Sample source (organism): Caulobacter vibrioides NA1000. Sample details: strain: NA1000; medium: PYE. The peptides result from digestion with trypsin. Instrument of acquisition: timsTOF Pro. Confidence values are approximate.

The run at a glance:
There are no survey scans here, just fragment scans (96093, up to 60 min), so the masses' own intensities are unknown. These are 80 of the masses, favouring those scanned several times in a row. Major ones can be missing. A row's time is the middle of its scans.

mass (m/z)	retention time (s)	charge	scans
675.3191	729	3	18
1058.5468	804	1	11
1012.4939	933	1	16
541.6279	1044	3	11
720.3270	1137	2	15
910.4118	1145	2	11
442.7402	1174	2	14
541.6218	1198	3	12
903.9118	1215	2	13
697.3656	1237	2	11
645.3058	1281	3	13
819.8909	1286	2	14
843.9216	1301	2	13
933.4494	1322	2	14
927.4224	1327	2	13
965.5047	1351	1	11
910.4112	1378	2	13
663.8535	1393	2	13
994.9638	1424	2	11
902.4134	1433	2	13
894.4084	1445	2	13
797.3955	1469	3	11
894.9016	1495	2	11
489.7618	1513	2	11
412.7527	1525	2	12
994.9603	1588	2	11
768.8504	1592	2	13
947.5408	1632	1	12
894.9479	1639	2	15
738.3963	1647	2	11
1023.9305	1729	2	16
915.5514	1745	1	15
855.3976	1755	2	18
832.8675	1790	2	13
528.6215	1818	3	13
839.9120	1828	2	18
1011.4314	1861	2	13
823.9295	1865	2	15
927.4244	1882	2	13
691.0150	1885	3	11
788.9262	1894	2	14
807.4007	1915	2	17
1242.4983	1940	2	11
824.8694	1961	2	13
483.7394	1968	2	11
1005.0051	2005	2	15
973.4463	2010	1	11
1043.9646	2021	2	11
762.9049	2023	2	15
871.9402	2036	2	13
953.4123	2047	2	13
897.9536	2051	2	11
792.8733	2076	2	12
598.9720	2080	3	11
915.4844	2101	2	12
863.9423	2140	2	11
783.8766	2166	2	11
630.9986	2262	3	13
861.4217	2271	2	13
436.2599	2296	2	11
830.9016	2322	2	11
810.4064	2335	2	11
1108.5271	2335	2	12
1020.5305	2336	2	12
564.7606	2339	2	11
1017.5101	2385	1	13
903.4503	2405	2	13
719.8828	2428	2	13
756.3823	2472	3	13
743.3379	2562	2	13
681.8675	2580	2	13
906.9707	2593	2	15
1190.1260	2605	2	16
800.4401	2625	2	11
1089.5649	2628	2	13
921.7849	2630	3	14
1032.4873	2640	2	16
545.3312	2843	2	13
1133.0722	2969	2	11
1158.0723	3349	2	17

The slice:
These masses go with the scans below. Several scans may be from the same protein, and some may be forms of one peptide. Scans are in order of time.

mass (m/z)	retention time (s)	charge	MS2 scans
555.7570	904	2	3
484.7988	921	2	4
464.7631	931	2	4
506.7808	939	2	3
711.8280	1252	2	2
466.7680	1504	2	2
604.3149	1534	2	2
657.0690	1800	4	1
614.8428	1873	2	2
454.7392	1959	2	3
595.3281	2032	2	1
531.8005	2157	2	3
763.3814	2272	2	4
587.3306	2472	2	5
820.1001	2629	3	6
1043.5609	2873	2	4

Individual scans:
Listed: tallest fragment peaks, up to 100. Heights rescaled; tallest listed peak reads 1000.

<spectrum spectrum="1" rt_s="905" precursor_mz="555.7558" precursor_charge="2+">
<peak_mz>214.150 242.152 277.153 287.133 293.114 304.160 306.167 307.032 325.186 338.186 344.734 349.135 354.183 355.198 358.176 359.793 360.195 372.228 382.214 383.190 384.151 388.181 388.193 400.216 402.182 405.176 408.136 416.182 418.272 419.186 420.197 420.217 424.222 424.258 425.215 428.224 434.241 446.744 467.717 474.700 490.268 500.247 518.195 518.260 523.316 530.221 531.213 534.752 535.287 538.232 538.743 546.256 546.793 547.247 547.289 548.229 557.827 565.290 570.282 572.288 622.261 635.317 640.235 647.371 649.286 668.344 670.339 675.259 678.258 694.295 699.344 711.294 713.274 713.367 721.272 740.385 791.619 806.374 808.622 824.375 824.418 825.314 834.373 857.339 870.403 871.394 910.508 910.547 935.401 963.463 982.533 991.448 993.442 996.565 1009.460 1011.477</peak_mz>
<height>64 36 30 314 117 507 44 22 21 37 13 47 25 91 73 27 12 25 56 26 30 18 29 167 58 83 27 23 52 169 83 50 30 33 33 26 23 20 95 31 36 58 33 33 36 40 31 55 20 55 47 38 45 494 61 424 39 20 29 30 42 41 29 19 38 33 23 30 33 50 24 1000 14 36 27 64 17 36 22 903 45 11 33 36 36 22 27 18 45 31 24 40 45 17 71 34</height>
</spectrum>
Assignments: 304.160: y2 | 419.186: y3 | 548.229: y4 | 711.294: y5 | 824.375: y6 | 1009.460: y8 | 287.133: b3 | 400.216: b4 | 530.221: y4-H2O | 806.374: y6-H2O | 935.401: y7-NH3 | 467.717: y7-H2O^2+ | 991.448: y8-H2O | 383.190: b4-NH3 | 546.256: b5-NH3 | 547.247: parent-NH3^2+ | 277.153: int LY | 293.114: int YE | 408.136: int YED
Hits:
1. TGQLYEDER (prob. 99%)
Source protein: Outer membrane protein assembly factor BamA (bamA, A0A0H3C9L0)

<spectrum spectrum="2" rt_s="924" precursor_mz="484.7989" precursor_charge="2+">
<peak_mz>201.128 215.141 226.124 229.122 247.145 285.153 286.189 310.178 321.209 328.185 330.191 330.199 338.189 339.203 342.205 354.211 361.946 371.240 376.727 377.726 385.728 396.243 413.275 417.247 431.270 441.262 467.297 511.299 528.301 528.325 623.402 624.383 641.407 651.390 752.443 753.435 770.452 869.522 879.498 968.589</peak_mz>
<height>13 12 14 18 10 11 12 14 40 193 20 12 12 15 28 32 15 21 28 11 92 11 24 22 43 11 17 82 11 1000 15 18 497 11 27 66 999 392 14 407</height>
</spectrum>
Assignments: 431.270: y3 | 528.325: y4 | 641.407: y5 | 321.209: y5^2+ | 770.452: y6 | 385.728: y6^2+ | 869.522: y7 | 328.185: b3 | 286.189: y2-NH3 | 511.299: y4-NH3 | 624.383: y5-NH3 | 752.443: y6-H2O | 753.435: y6-NH3 | 376.727: y6-H2O^2+ | 310.178: b3-H2O | 968.589: parent | 339.203: int LPQ | 354.211: int PQK | 467.297: int LPQK
Hits:
1. VVELPQKR (prob. 99%)
Source protein: Outer membrane protein assembly factor BamA (bamA, A0A0H3C9L0)

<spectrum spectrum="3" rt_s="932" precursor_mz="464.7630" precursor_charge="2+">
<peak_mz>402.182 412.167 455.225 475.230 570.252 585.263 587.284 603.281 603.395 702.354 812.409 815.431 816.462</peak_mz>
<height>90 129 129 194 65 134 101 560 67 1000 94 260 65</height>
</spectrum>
Assignments: 475.230: y4 | 603.281: y5 | 702.354: y6 | 815.431: y7 | 585.263: y5-H2O
Hits:
1. ILVQGNER (prob. 99%)
Source protein: Outer membrane protein assembly factor BamA (bamA, A0A0H3C9L0)

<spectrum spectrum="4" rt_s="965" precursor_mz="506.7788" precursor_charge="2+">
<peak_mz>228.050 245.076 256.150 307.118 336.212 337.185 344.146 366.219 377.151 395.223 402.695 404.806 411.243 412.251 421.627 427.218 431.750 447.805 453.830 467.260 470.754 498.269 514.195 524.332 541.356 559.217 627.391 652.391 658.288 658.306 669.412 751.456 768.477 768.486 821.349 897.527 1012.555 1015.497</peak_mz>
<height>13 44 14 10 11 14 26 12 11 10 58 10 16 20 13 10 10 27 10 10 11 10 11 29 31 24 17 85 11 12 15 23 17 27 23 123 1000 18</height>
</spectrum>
Assignments: 541.356: y4 | 669.412: y5 | 768.486: y6 | 897.527: y7 | 245.076: b2 | 344.146: b3 | 411.243: y3-NH3 | 524.332: y4-NH3 | 652.391: y5-NH3 | 751.456: y6-NH3 | 498.269: parent-NH3^2+ | 1012.555: parent
Hits:
1. DEVQIRPR (prob. 99%)
Source protein: Outer membrane protein assembly factor BamA (bamA, A0A0H3C9L0)

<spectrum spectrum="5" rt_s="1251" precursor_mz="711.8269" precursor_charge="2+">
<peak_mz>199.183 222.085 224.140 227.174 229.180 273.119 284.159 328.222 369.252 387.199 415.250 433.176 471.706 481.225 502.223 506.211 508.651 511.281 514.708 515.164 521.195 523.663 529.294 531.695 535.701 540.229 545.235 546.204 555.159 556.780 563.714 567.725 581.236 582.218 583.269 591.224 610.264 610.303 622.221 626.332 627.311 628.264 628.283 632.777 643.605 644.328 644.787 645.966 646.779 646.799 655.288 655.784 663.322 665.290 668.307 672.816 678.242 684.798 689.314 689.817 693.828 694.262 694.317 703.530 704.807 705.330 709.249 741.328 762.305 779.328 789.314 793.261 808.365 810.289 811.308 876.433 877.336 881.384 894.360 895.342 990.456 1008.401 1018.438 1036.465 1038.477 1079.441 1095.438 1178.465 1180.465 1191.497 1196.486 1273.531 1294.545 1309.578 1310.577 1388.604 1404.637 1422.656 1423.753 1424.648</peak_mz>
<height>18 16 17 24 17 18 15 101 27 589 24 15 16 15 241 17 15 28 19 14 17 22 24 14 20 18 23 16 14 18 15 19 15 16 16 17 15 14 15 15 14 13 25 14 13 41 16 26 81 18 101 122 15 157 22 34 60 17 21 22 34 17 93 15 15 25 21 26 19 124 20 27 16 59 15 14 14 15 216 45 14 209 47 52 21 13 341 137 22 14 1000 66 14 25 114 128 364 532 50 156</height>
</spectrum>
Assignments: 387.199: y3 | 502.223: y4 | 665.290: y5 | 779.328: y6 | 894.360: y7 | 1008.401: y8 | 1095.438: y9 | 1196.486: y10 | 1309.578: y11 | 655.288: y11^2+ | 227.174: b2 | 328.222: b3 | 415.250: b4 | 529.294: b5 | 644.328: b6 | 1036.465: b9 | 273.119: y2-NH3 | 762.305: y6-NH3 | 877.336: y7-NH3 | 1178.465: y10-H2O | 646.779: y11-NH3^2+ | 511.281: b5-H2O | 741.328: b7-NH3 | 1018.438: b9-H2O | 199.183: a2 | 1422.656: parent | 655.784: y11^2+ isotope
Hits:
1. ILTSNDNYDPDR (prob. 99%)
Source protein: Outer membrane protein assembly factor BamA (bamA, A0A0H3C9L0)

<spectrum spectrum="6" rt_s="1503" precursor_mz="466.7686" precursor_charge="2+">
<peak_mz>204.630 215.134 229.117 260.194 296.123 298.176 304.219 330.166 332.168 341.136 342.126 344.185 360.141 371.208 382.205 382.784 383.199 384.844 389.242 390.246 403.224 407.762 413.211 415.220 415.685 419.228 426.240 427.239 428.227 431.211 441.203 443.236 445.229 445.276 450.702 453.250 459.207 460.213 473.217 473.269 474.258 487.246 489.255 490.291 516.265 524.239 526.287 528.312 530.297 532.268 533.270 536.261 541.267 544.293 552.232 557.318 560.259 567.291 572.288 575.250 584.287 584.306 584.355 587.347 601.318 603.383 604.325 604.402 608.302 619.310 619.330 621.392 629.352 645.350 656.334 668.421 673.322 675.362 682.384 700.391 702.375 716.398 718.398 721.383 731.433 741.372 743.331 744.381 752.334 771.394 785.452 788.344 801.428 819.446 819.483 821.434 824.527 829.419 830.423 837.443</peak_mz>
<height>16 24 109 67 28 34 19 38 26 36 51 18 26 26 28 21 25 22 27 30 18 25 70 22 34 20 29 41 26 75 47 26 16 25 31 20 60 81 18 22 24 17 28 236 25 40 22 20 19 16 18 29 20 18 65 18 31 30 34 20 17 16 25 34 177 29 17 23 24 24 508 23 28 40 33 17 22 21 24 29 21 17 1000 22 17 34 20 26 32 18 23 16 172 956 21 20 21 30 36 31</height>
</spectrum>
Assignments: 260.194: y2 | 389.242: y3 | 490.291: y4 | 619.330: y5 | 718.398: y6 | 819.446: y7 | 544.293: b5 | 473.269: y4-NH3 | 601.318: y5-H2O | 700.391: y6-H2O | 801.428: y7-H2O | 526.287: b5-H2O | 229.117: int VE | 330.166: int TVE | 344.185: int TEL | 360.141: int ETE | 431.211: int TVET | 459.207: int VETE
Hits:
1. ITVETELK (prob. 99%)
Source protein: Outer membrane protein assembly factor BamA (bamA, A0A0H3C9L0)

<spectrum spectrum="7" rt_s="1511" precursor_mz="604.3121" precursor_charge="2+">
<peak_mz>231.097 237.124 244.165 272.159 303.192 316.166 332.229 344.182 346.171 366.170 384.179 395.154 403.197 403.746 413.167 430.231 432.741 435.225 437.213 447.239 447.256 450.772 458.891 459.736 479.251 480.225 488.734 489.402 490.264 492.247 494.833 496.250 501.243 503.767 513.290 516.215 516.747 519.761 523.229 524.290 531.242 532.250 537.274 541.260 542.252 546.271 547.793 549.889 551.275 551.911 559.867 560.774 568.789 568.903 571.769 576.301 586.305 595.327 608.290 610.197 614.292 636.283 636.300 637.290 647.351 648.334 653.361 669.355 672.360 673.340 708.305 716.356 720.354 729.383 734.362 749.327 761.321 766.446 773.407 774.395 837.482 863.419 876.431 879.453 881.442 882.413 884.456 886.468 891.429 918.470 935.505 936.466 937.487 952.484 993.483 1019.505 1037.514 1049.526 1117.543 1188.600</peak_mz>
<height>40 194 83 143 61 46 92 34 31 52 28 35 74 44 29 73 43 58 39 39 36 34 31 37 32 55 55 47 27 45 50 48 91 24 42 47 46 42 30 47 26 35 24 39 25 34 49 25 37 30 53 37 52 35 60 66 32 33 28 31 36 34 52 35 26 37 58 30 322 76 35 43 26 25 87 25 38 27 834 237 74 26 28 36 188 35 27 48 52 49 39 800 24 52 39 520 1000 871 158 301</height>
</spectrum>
Assignments: 244.165: y2 | 430.231: y4 | 672.360: y6 | 773.407: y7 | 936.466: y8 | 1037.514: y9 | 568.789: y10^2+ | 272.159: b3 | 435.225: b4 | 541.260: y5-H2O | 542.252: y5-NH3 | 918.470: y8-H2O | 459.736: y8-H2O^2+ | 1019.505: y9-H2O | 344.182: int TLE | 413.167: int EEGP | 479.251: int TYTL
Hits:
1. AVTYTLEEGPK (prob. 99%)
Source protein: Outer membrane protein assembly factor BamA (bamA, A0A0H3C9L0)

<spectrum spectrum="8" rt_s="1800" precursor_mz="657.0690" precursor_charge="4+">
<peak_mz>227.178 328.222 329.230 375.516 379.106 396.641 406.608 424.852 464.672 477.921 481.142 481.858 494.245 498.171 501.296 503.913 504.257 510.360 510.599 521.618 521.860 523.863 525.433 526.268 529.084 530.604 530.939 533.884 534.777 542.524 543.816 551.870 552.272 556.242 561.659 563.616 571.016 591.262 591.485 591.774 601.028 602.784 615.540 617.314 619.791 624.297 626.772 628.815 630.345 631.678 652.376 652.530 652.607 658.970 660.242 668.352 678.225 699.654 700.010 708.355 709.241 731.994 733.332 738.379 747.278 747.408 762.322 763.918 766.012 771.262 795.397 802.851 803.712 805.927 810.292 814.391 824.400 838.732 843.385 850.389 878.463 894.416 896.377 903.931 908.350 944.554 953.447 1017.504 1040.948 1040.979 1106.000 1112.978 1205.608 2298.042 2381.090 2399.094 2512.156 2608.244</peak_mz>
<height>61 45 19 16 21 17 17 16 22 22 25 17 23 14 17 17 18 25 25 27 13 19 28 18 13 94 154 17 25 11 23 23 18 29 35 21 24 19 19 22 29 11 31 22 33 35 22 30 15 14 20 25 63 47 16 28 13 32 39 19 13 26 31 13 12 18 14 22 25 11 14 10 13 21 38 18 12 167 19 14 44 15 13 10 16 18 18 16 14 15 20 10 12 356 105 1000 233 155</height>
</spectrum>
Compared with scan 5, the neutral mass is about 1202.61 Da heavier. The peaks in common include that scan's b2 and b3. Shifted by that mass: that scan's y9 to 2298.042 (y18 here), y10 to 2399.094 (y19 here), y11 to 2512.156 (y20 here).
Assignments: 795.397: y12^2+ | 530.604: y12^3+ | 699.654: y16^3+ | 1106.000: y17^2+ | 2298.042: y18 | 2399.094: y19 | 2512.156: y20 | 227.178: b2 | 328.222: b3 | 1040.979: b17^2+ | 738.379: y11-NH3^2+ | 2381.090: y19-H2O | 530.939: y12^3+ isotope
Hits:
1. ILTSNDNYDPDRIEYDREQLR (prob. 90%)
Source protein: Outer membrane protein assembly factor BamA (bamA, A0A0H3C9L0)

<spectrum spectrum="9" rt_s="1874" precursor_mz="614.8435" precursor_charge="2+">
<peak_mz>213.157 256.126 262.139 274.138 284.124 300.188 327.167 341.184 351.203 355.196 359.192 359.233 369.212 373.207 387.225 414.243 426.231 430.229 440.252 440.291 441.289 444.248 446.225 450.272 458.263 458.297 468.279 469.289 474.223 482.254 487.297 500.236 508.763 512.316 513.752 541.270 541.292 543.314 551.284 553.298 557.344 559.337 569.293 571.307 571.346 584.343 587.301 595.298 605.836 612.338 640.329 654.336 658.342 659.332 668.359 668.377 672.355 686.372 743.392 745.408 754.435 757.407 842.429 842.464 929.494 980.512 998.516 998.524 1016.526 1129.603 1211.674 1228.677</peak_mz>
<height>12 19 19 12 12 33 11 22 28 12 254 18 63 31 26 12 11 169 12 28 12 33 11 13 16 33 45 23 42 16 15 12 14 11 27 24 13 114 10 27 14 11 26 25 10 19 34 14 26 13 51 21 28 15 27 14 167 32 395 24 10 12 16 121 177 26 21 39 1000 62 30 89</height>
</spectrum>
Assignments: 262.139: y2 | 359.192: y3 | 430.229: y4 | 543.314: y5 | 672.355: y6 | 743.392: y7 | 842.464: y8 | 929.494: y9 | 1016.526: y10 | 508.763: y10^2+ | 1129.603: y11 | 213.157: b2 | 300.188: b3 | 387.225: b4 | 686.372: b7 | 341.184: y3-H2O | 998.516: y10-H2O | 369.212: b4-H2O | 468.279: b5-H2O | 668.359: b7-H2O | 605.836: parent-H2O^2+ | 1228.677: parent | 274.138: int SSV | 284.124: int APD
Hits:
1. VISSVAELAPDK (prob. 99%)
Source protein: Outer membrane protein assembly factor BamA (bamA, A0A0H3C9L0)

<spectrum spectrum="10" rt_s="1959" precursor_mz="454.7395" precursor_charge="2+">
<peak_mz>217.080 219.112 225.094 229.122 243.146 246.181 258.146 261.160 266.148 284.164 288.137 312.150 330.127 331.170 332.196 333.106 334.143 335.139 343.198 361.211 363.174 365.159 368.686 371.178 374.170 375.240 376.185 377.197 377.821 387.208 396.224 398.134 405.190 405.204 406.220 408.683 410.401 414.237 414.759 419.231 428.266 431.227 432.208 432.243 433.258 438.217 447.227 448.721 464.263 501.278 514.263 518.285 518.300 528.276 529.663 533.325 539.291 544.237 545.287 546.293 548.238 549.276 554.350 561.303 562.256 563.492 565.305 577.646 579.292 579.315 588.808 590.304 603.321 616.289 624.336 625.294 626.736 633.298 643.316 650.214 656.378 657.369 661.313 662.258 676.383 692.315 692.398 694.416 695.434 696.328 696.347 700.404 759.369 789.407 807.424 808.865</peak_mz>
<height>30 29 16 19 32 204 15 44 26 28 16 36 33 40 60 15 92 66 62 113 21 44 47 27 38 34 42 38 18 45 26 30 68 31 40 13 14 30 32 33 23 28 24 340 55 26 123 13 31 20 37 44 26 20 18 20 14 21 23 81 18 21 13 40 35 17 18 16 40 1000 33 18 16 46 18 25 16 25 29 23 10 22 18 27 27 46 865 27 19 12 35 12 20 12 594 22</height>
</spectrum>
Assignments: 246.181: y2 | 361.211: y3 | 432.243: y4 | 579.315: y5 | 692.398: y6 | 807.424: y7 | 217.080: b2 | 343.198: y3-H2O | 414.237: y4-H2O | 561.303: y5-H2O | 789.407: y7-H2O | 312.150: b3-H2O | 219.112: int FA | 261.160: int LF | 332.196: int LFA | 376.185: int DLF | 447.227: int DLFA
Hits:
1. TDLFADVK (prob. 99%)
Source protein: Outer membrane protein assembly factor BamA (bamA, A0A0H3C9L0)

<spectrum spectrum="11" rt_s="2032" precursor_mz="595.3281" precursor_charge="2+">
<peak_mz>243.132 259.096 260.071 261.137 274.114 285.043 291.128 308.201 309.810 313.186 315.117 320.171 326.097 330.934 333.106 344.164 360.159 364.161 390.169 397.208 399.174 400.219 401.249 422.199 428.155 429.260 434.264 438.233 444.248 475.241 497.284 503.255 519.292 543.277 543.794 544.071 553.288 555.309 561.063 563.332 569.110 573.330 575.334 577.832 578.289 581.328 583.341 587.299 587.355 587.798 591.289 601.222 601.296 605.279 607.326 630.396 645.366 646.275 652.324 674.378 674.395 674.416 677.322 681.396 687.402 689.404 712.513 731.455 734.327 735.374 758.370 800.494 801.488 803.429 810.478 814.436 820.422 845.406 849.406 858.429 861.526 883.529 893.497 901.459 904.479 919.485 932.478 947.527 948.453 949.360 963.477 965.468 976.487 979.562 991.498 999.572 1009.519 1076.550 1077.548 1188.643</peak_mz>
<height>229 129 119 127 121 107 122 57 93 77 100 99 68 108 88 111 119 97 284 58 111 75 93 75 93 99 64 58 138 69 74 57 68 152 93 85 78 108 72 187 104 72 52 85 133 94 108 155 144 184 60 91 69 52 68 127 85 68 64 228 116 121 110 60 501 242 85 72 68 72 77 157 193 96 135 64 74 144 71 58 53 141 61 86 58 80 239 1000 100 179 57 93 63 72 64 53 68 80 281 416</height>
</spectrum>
Assignments: 687.402: y7 | 800.494: y8 | 947.527: y9 | 1076.550: y10 | 243.132: b2 | 390.169: b3 | 503.255: b4 | 845.406: b8 | 883.529: y9-CH4SO | 563.332: parent-CH4SO^2+
Hits:
1. IEM(+15.99)LGGDLVVK (prob. 99%)
Source protein: Outer membrane protein assembly factor BamA (bamA, A0A0H3C9L0)

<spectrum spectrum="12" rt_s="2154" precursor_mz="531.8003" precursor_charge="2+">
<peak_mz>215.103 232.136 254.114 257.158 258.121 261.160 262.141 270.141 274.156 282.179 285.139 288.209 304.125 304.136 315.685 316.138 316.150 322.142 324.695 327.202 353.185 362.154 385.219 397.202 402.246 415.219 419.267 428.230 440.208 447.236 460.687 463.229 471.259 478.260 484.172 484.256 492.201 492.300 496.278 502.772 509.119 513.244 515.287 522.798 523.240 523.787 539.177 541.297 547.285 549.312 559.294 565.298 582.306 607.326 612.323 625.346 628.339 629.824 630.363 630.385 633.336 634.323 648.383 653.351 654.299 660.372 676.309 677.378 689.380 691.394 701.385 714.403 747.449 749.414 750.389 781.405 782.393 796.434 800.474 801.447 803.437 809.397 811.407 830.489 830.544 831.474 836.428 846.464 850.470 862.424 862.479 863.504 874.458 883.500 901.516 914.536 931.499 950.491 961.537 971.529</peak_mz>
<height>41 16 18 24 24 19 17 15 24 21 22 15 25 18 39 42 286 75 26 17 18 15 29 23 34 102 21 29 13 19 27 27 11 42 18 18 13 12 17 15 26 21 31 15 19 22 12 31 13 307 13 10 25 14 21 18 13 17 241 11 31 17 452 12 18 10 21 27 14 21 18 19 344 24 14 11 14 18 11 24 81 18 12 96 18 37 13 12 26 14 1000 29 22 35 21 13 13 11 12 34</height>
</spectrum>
Assignments: 402.246: y3 | 549.312: y4 | 648.383: y5 | 324.695: y5^2+ | 747.449: y6 | 862.479: y7 | 316.150: b3 | 415.219: b4 | 257.158: y2-NH3 | 385.219: y3-NH3 | 496.278: b5-H2O | 522.798: parent-H2O^2+ | 215.103: int VD
Hits:
1. TVDVVFQVR (prob. 99%)
Source protein: Outer membrane protein assembly factor BamA (bamA, A0A0H3C9L0)

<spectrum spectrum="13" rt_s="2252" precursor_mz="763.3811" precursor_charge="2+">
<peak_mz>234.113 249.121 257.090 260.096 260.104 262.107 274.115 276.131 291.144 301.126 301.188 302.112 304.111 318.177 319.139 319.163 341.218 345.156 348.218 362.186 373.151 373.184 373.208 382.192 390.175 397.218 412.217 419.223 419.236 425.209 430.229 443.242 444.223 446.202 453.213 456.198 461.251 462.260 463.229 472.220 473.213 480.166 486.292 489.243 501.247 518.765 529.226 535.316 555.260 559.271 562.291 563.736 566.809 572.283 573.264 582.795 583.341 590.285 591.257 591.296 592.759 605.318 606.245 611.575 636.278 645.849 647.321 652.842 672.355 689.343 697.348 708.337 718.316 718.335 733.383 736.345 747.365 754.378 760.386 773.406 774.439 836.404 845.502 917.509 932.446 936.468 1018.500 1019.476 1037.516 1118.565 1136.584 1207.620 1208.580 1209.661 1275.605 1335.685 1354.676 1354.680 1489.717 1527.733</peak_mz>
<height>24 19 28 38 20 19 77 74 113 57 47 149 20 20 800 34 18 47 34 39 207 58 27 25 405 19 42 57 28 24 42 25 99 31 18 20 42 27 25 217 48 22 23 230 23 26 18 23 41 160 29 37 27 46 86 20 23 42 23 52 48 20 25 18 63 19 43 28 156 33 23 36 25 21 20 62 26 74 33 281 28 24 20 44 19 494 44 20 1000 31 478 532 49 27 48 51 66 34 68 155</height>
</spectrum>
Compared with scan 7, this peptide measures about 318.14 Da heavier. Shared peaks include that scan's y4, y6, y7, y8 and y9. Shifted by that mass: that scan's b3 to 590.285 (b6 here).
Assignments: 301.188: y3 | 430.229: y4 | 559.271: y5 | 672.355: y6 | 773.406: y7 | 936.468: y8 | 1037.516: y9 | 1136.584: y10 | 1207.620: y11 | 1354.680: y12 | 319.139: b3 | 390.175: b4 | 489.243: b5 | 590.285: b6 | 412.217: y4-H2O | 1118.565: y10-H2O | 697.348: y13-H2O^2+ | 301.126: b3-H2O | 302.112: b3-NH3 | 373.151: b4-NH3 | 472.220: b5-NH3 | 572.283: b6-H2O | 573.264: b6-NH3 | 836.404: b8-H2O | 291.144: a3 | 461.251: a5 | 754.378: parent-H2O^2+
Hits:
1. NGFAVTYTLEEGPK (prob. 99%)
Source protein: Outer membrane protein assembly factor BamA (bamA, A0A0H3C9L0)

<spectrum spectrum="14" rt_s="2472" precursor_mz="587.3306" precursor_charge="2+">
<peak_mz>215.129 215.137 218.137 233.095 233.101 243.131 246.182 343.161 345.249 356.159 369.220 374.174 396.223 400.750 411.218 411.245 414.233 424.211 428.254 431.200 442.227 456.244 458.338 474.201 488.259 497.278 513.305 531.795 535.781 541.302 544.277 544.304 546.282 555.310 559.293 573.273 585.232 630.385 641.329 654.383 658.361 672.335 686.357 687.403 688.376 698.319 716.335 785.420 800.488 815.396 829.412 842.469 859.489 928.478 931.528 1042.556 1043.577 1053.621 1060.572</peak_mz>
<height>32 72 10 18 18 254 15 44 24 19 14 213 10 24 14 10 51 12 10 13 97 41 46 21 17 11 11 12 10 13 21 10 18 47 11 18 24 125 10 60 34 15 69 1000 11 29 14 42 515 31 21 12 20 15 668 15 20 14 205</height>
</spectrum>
Compared with scan 11, this peptide measures about 15.99 Da lighter. The peaks in common include that scan's b2, y7 and y8. Moved by the same mass: that scan's b3 to 374.174, b8 to 829.412, y9 to 931.528, y10 to 1060.572.
Assignments: 246.182: y2 | 345.249: y3 | 458.338: y4 | 630.385: y6 | 687.403: y7 | 800.488: y8 | 400.750: y8^2+ | 931.528: y9 | 1060.572: y10 | 243.131: b2 | 374.174: b3 | 544.277: b5 | 716.335: b7 | 829.412: b8 | 928.478: b9 | 1042.556: y10-H2O | 356.159: b3-H2O | 698.319: b7-H2O | 215.137: a2 | 343.161: int LGGD
Hits:
1. IEMLGGDLVVK (prob. 99%)
Source protein: Outer membrane protein assembly factor BamA (bamA, A0A0H3C9L0)

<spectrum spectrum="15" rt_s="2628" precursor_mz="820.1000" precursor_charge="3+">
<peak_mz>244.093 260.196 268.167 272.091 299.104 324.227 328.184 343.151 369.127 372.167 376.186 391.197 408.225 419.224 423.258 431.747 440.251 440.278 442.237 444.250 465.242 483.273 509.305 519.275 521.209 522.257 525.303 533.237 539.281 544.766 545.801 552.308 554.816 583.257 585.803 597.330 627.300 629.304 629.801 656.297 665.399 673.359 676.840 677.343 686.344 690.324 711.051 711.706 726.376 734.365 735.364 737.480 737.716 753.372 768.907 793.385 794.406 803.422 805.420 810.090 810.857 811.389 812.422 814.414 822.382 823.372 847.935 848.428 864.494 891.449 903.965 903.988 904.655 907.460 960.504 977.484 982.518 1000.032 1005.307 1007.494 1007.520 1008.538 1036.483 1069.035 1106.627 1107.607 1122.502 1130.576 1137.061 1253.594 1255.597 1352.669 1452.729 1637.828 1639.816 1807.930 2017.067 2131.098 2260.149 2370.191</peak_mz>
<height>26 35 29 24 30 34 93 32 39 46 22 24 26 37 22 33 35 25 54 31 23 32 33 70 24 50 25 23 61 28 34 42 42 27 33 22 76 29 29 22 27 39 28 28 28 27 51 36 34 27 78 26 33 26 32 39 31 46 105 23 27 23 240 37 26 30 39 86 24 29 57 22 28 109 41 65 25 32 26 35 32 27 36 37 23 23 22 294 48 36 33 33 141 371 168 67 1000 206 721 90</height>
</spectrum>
Assignments: 519.275: y4 | 977.484: y9 | 1253.594: y11 | 627.300: y11^2+ | 1352.669: y12 | 676.840: y12^2+ | 726.376: y13^2+ | 903.965: y16^2+ | 960.504: y17^2+ | 2017.067: y18 | 2131.098: y19 | 2260.149: y20 | 1130.576: y20^2+ | 328.184: b3 | 442.237: b4 | 539.281: b5 | 1106.627: b10 | 544.766: y10-H2O^2+ | 1000.032: y18-H2O^2+ | 522.257: b5-NH3 | 814.414: parent-NH3^3+ | 244.093: int EN | 324.227: int PII | 376.186: int VFE | 665.399: int PIINQV | 677.343: y12^2+ isotope
Hits:
1. VVENPIINQVVFEGNSSLKEDK (prob. 90%)
Source protein: Outer membrane protein assembly factor BamA (bamA, A0A0H3C9L0)

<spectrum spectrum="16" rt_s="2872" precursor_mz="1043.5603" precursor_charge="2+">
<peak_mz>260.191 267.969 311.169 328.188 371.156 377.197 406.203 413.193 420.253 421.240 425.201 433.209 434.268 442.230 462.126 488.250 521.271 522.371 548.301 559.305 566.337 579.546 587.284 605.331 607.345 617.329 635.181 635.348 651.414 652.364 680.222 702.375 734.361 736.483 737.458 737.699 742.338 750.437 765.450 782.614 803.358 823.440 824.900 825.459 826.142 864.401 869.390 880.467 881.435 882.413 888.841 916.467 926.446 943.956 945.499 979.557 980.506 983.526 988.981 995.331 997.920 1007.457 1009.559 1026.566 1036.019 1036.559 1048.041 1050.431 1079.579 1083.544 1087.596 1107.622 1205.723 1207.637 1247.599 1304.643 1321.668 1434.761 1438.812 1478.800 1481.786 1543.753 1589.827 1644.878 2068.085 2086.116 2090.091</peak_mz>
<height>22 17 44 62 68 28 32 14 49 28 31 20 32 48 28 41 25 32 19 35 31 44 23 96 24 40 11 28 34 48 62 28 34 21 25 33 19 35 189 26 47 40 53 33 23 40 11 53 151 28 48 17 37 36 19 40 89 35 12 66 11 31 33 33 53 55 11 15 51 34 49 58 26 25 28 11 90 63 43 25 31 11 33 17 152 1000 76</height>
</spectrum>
Compared with scan 15, the neutral mass is about 372.17 Da lighter. Shared peaks include that scan's b3 and b4. Moved by the same mass: that scan's y11 to 881.435 (y8 here), y12 to 980.506 (y9 here), y18 to 1644.878 (y15 here).
Assignments: 434.268: y4 | 548.301: y5 | 605.331: y6 | 734.361: y7 | 881.435: y8 | 980.506: y9 | 1079.579: y10 | 1207.637: y11 | 1321.668: y12 | 1434.761: y13 | 1644.878: y15 | 328.188: b3 | 442.230: b4 | 652.364: b6 | 765.450: b7 | 1481.786: b13 | 864.401: y8-NH3 | 1304.643: y12-NH3 | 425.201: b4-NH3 | 521.271: b5-H2O | 635.348: b6-NH3 | 737.458: a7 | 2086.116: parent | 433.209: int VFEG
Hits:
1. VVENPIINQVVFEGNSSLK (prob. 99%)
Source protein: Outer membrane protein assembly factor BamA (bamA, A0A0H3C9L0)

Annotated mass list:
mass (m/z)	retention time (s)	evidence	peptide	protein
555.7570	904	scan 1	TGQLYEDER	bamA
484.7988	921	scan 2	VVELPQKR	bamA
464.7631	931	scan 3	ILVQGNER	bamA
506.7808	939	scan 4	DEVQIRPR	bamA
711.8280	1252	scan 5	ILTSNDNYDPDR	bamA
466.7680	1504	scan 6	ITVETELK	bamA
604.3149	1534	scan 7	AVTYTLEEGPK	bamA
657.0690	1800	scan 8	ILTSNDNYDPDRIEYDREQLR	bamA
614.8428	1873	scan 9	VISSVAELAPDK	bamA
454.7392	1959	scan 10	TDLFADVK	bamA
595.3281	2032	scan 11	IEM(+15.99)LGGDLVVK	bamA
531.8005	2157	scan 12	TVDVVFQVR	bamA
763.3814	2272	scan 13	NGFAVTYTLEEGPK	bamA
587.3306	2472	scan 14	IEMLGGDLVVK	bamA
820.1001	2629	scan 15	VVENPIINQVVFEGNSSLKEDK	bamA
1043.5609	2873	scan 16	VVENPIINQVVFEGNSSLK	bamA

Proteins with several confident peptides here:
- Scans 1, 2, 3, 4, 5, 6, 7, 8, 9, 10, 11, 12, 13, 14, 15 and 16: 15 peptides of Outer membrane protein assembly factor BamA (bamA, A0A0H3C9L0). These scans cover residues 47-54, 87-127, 130-137, 170-177, 222-242, 255-280, 286-293, 308-316 and 350-358 of its 787 residues.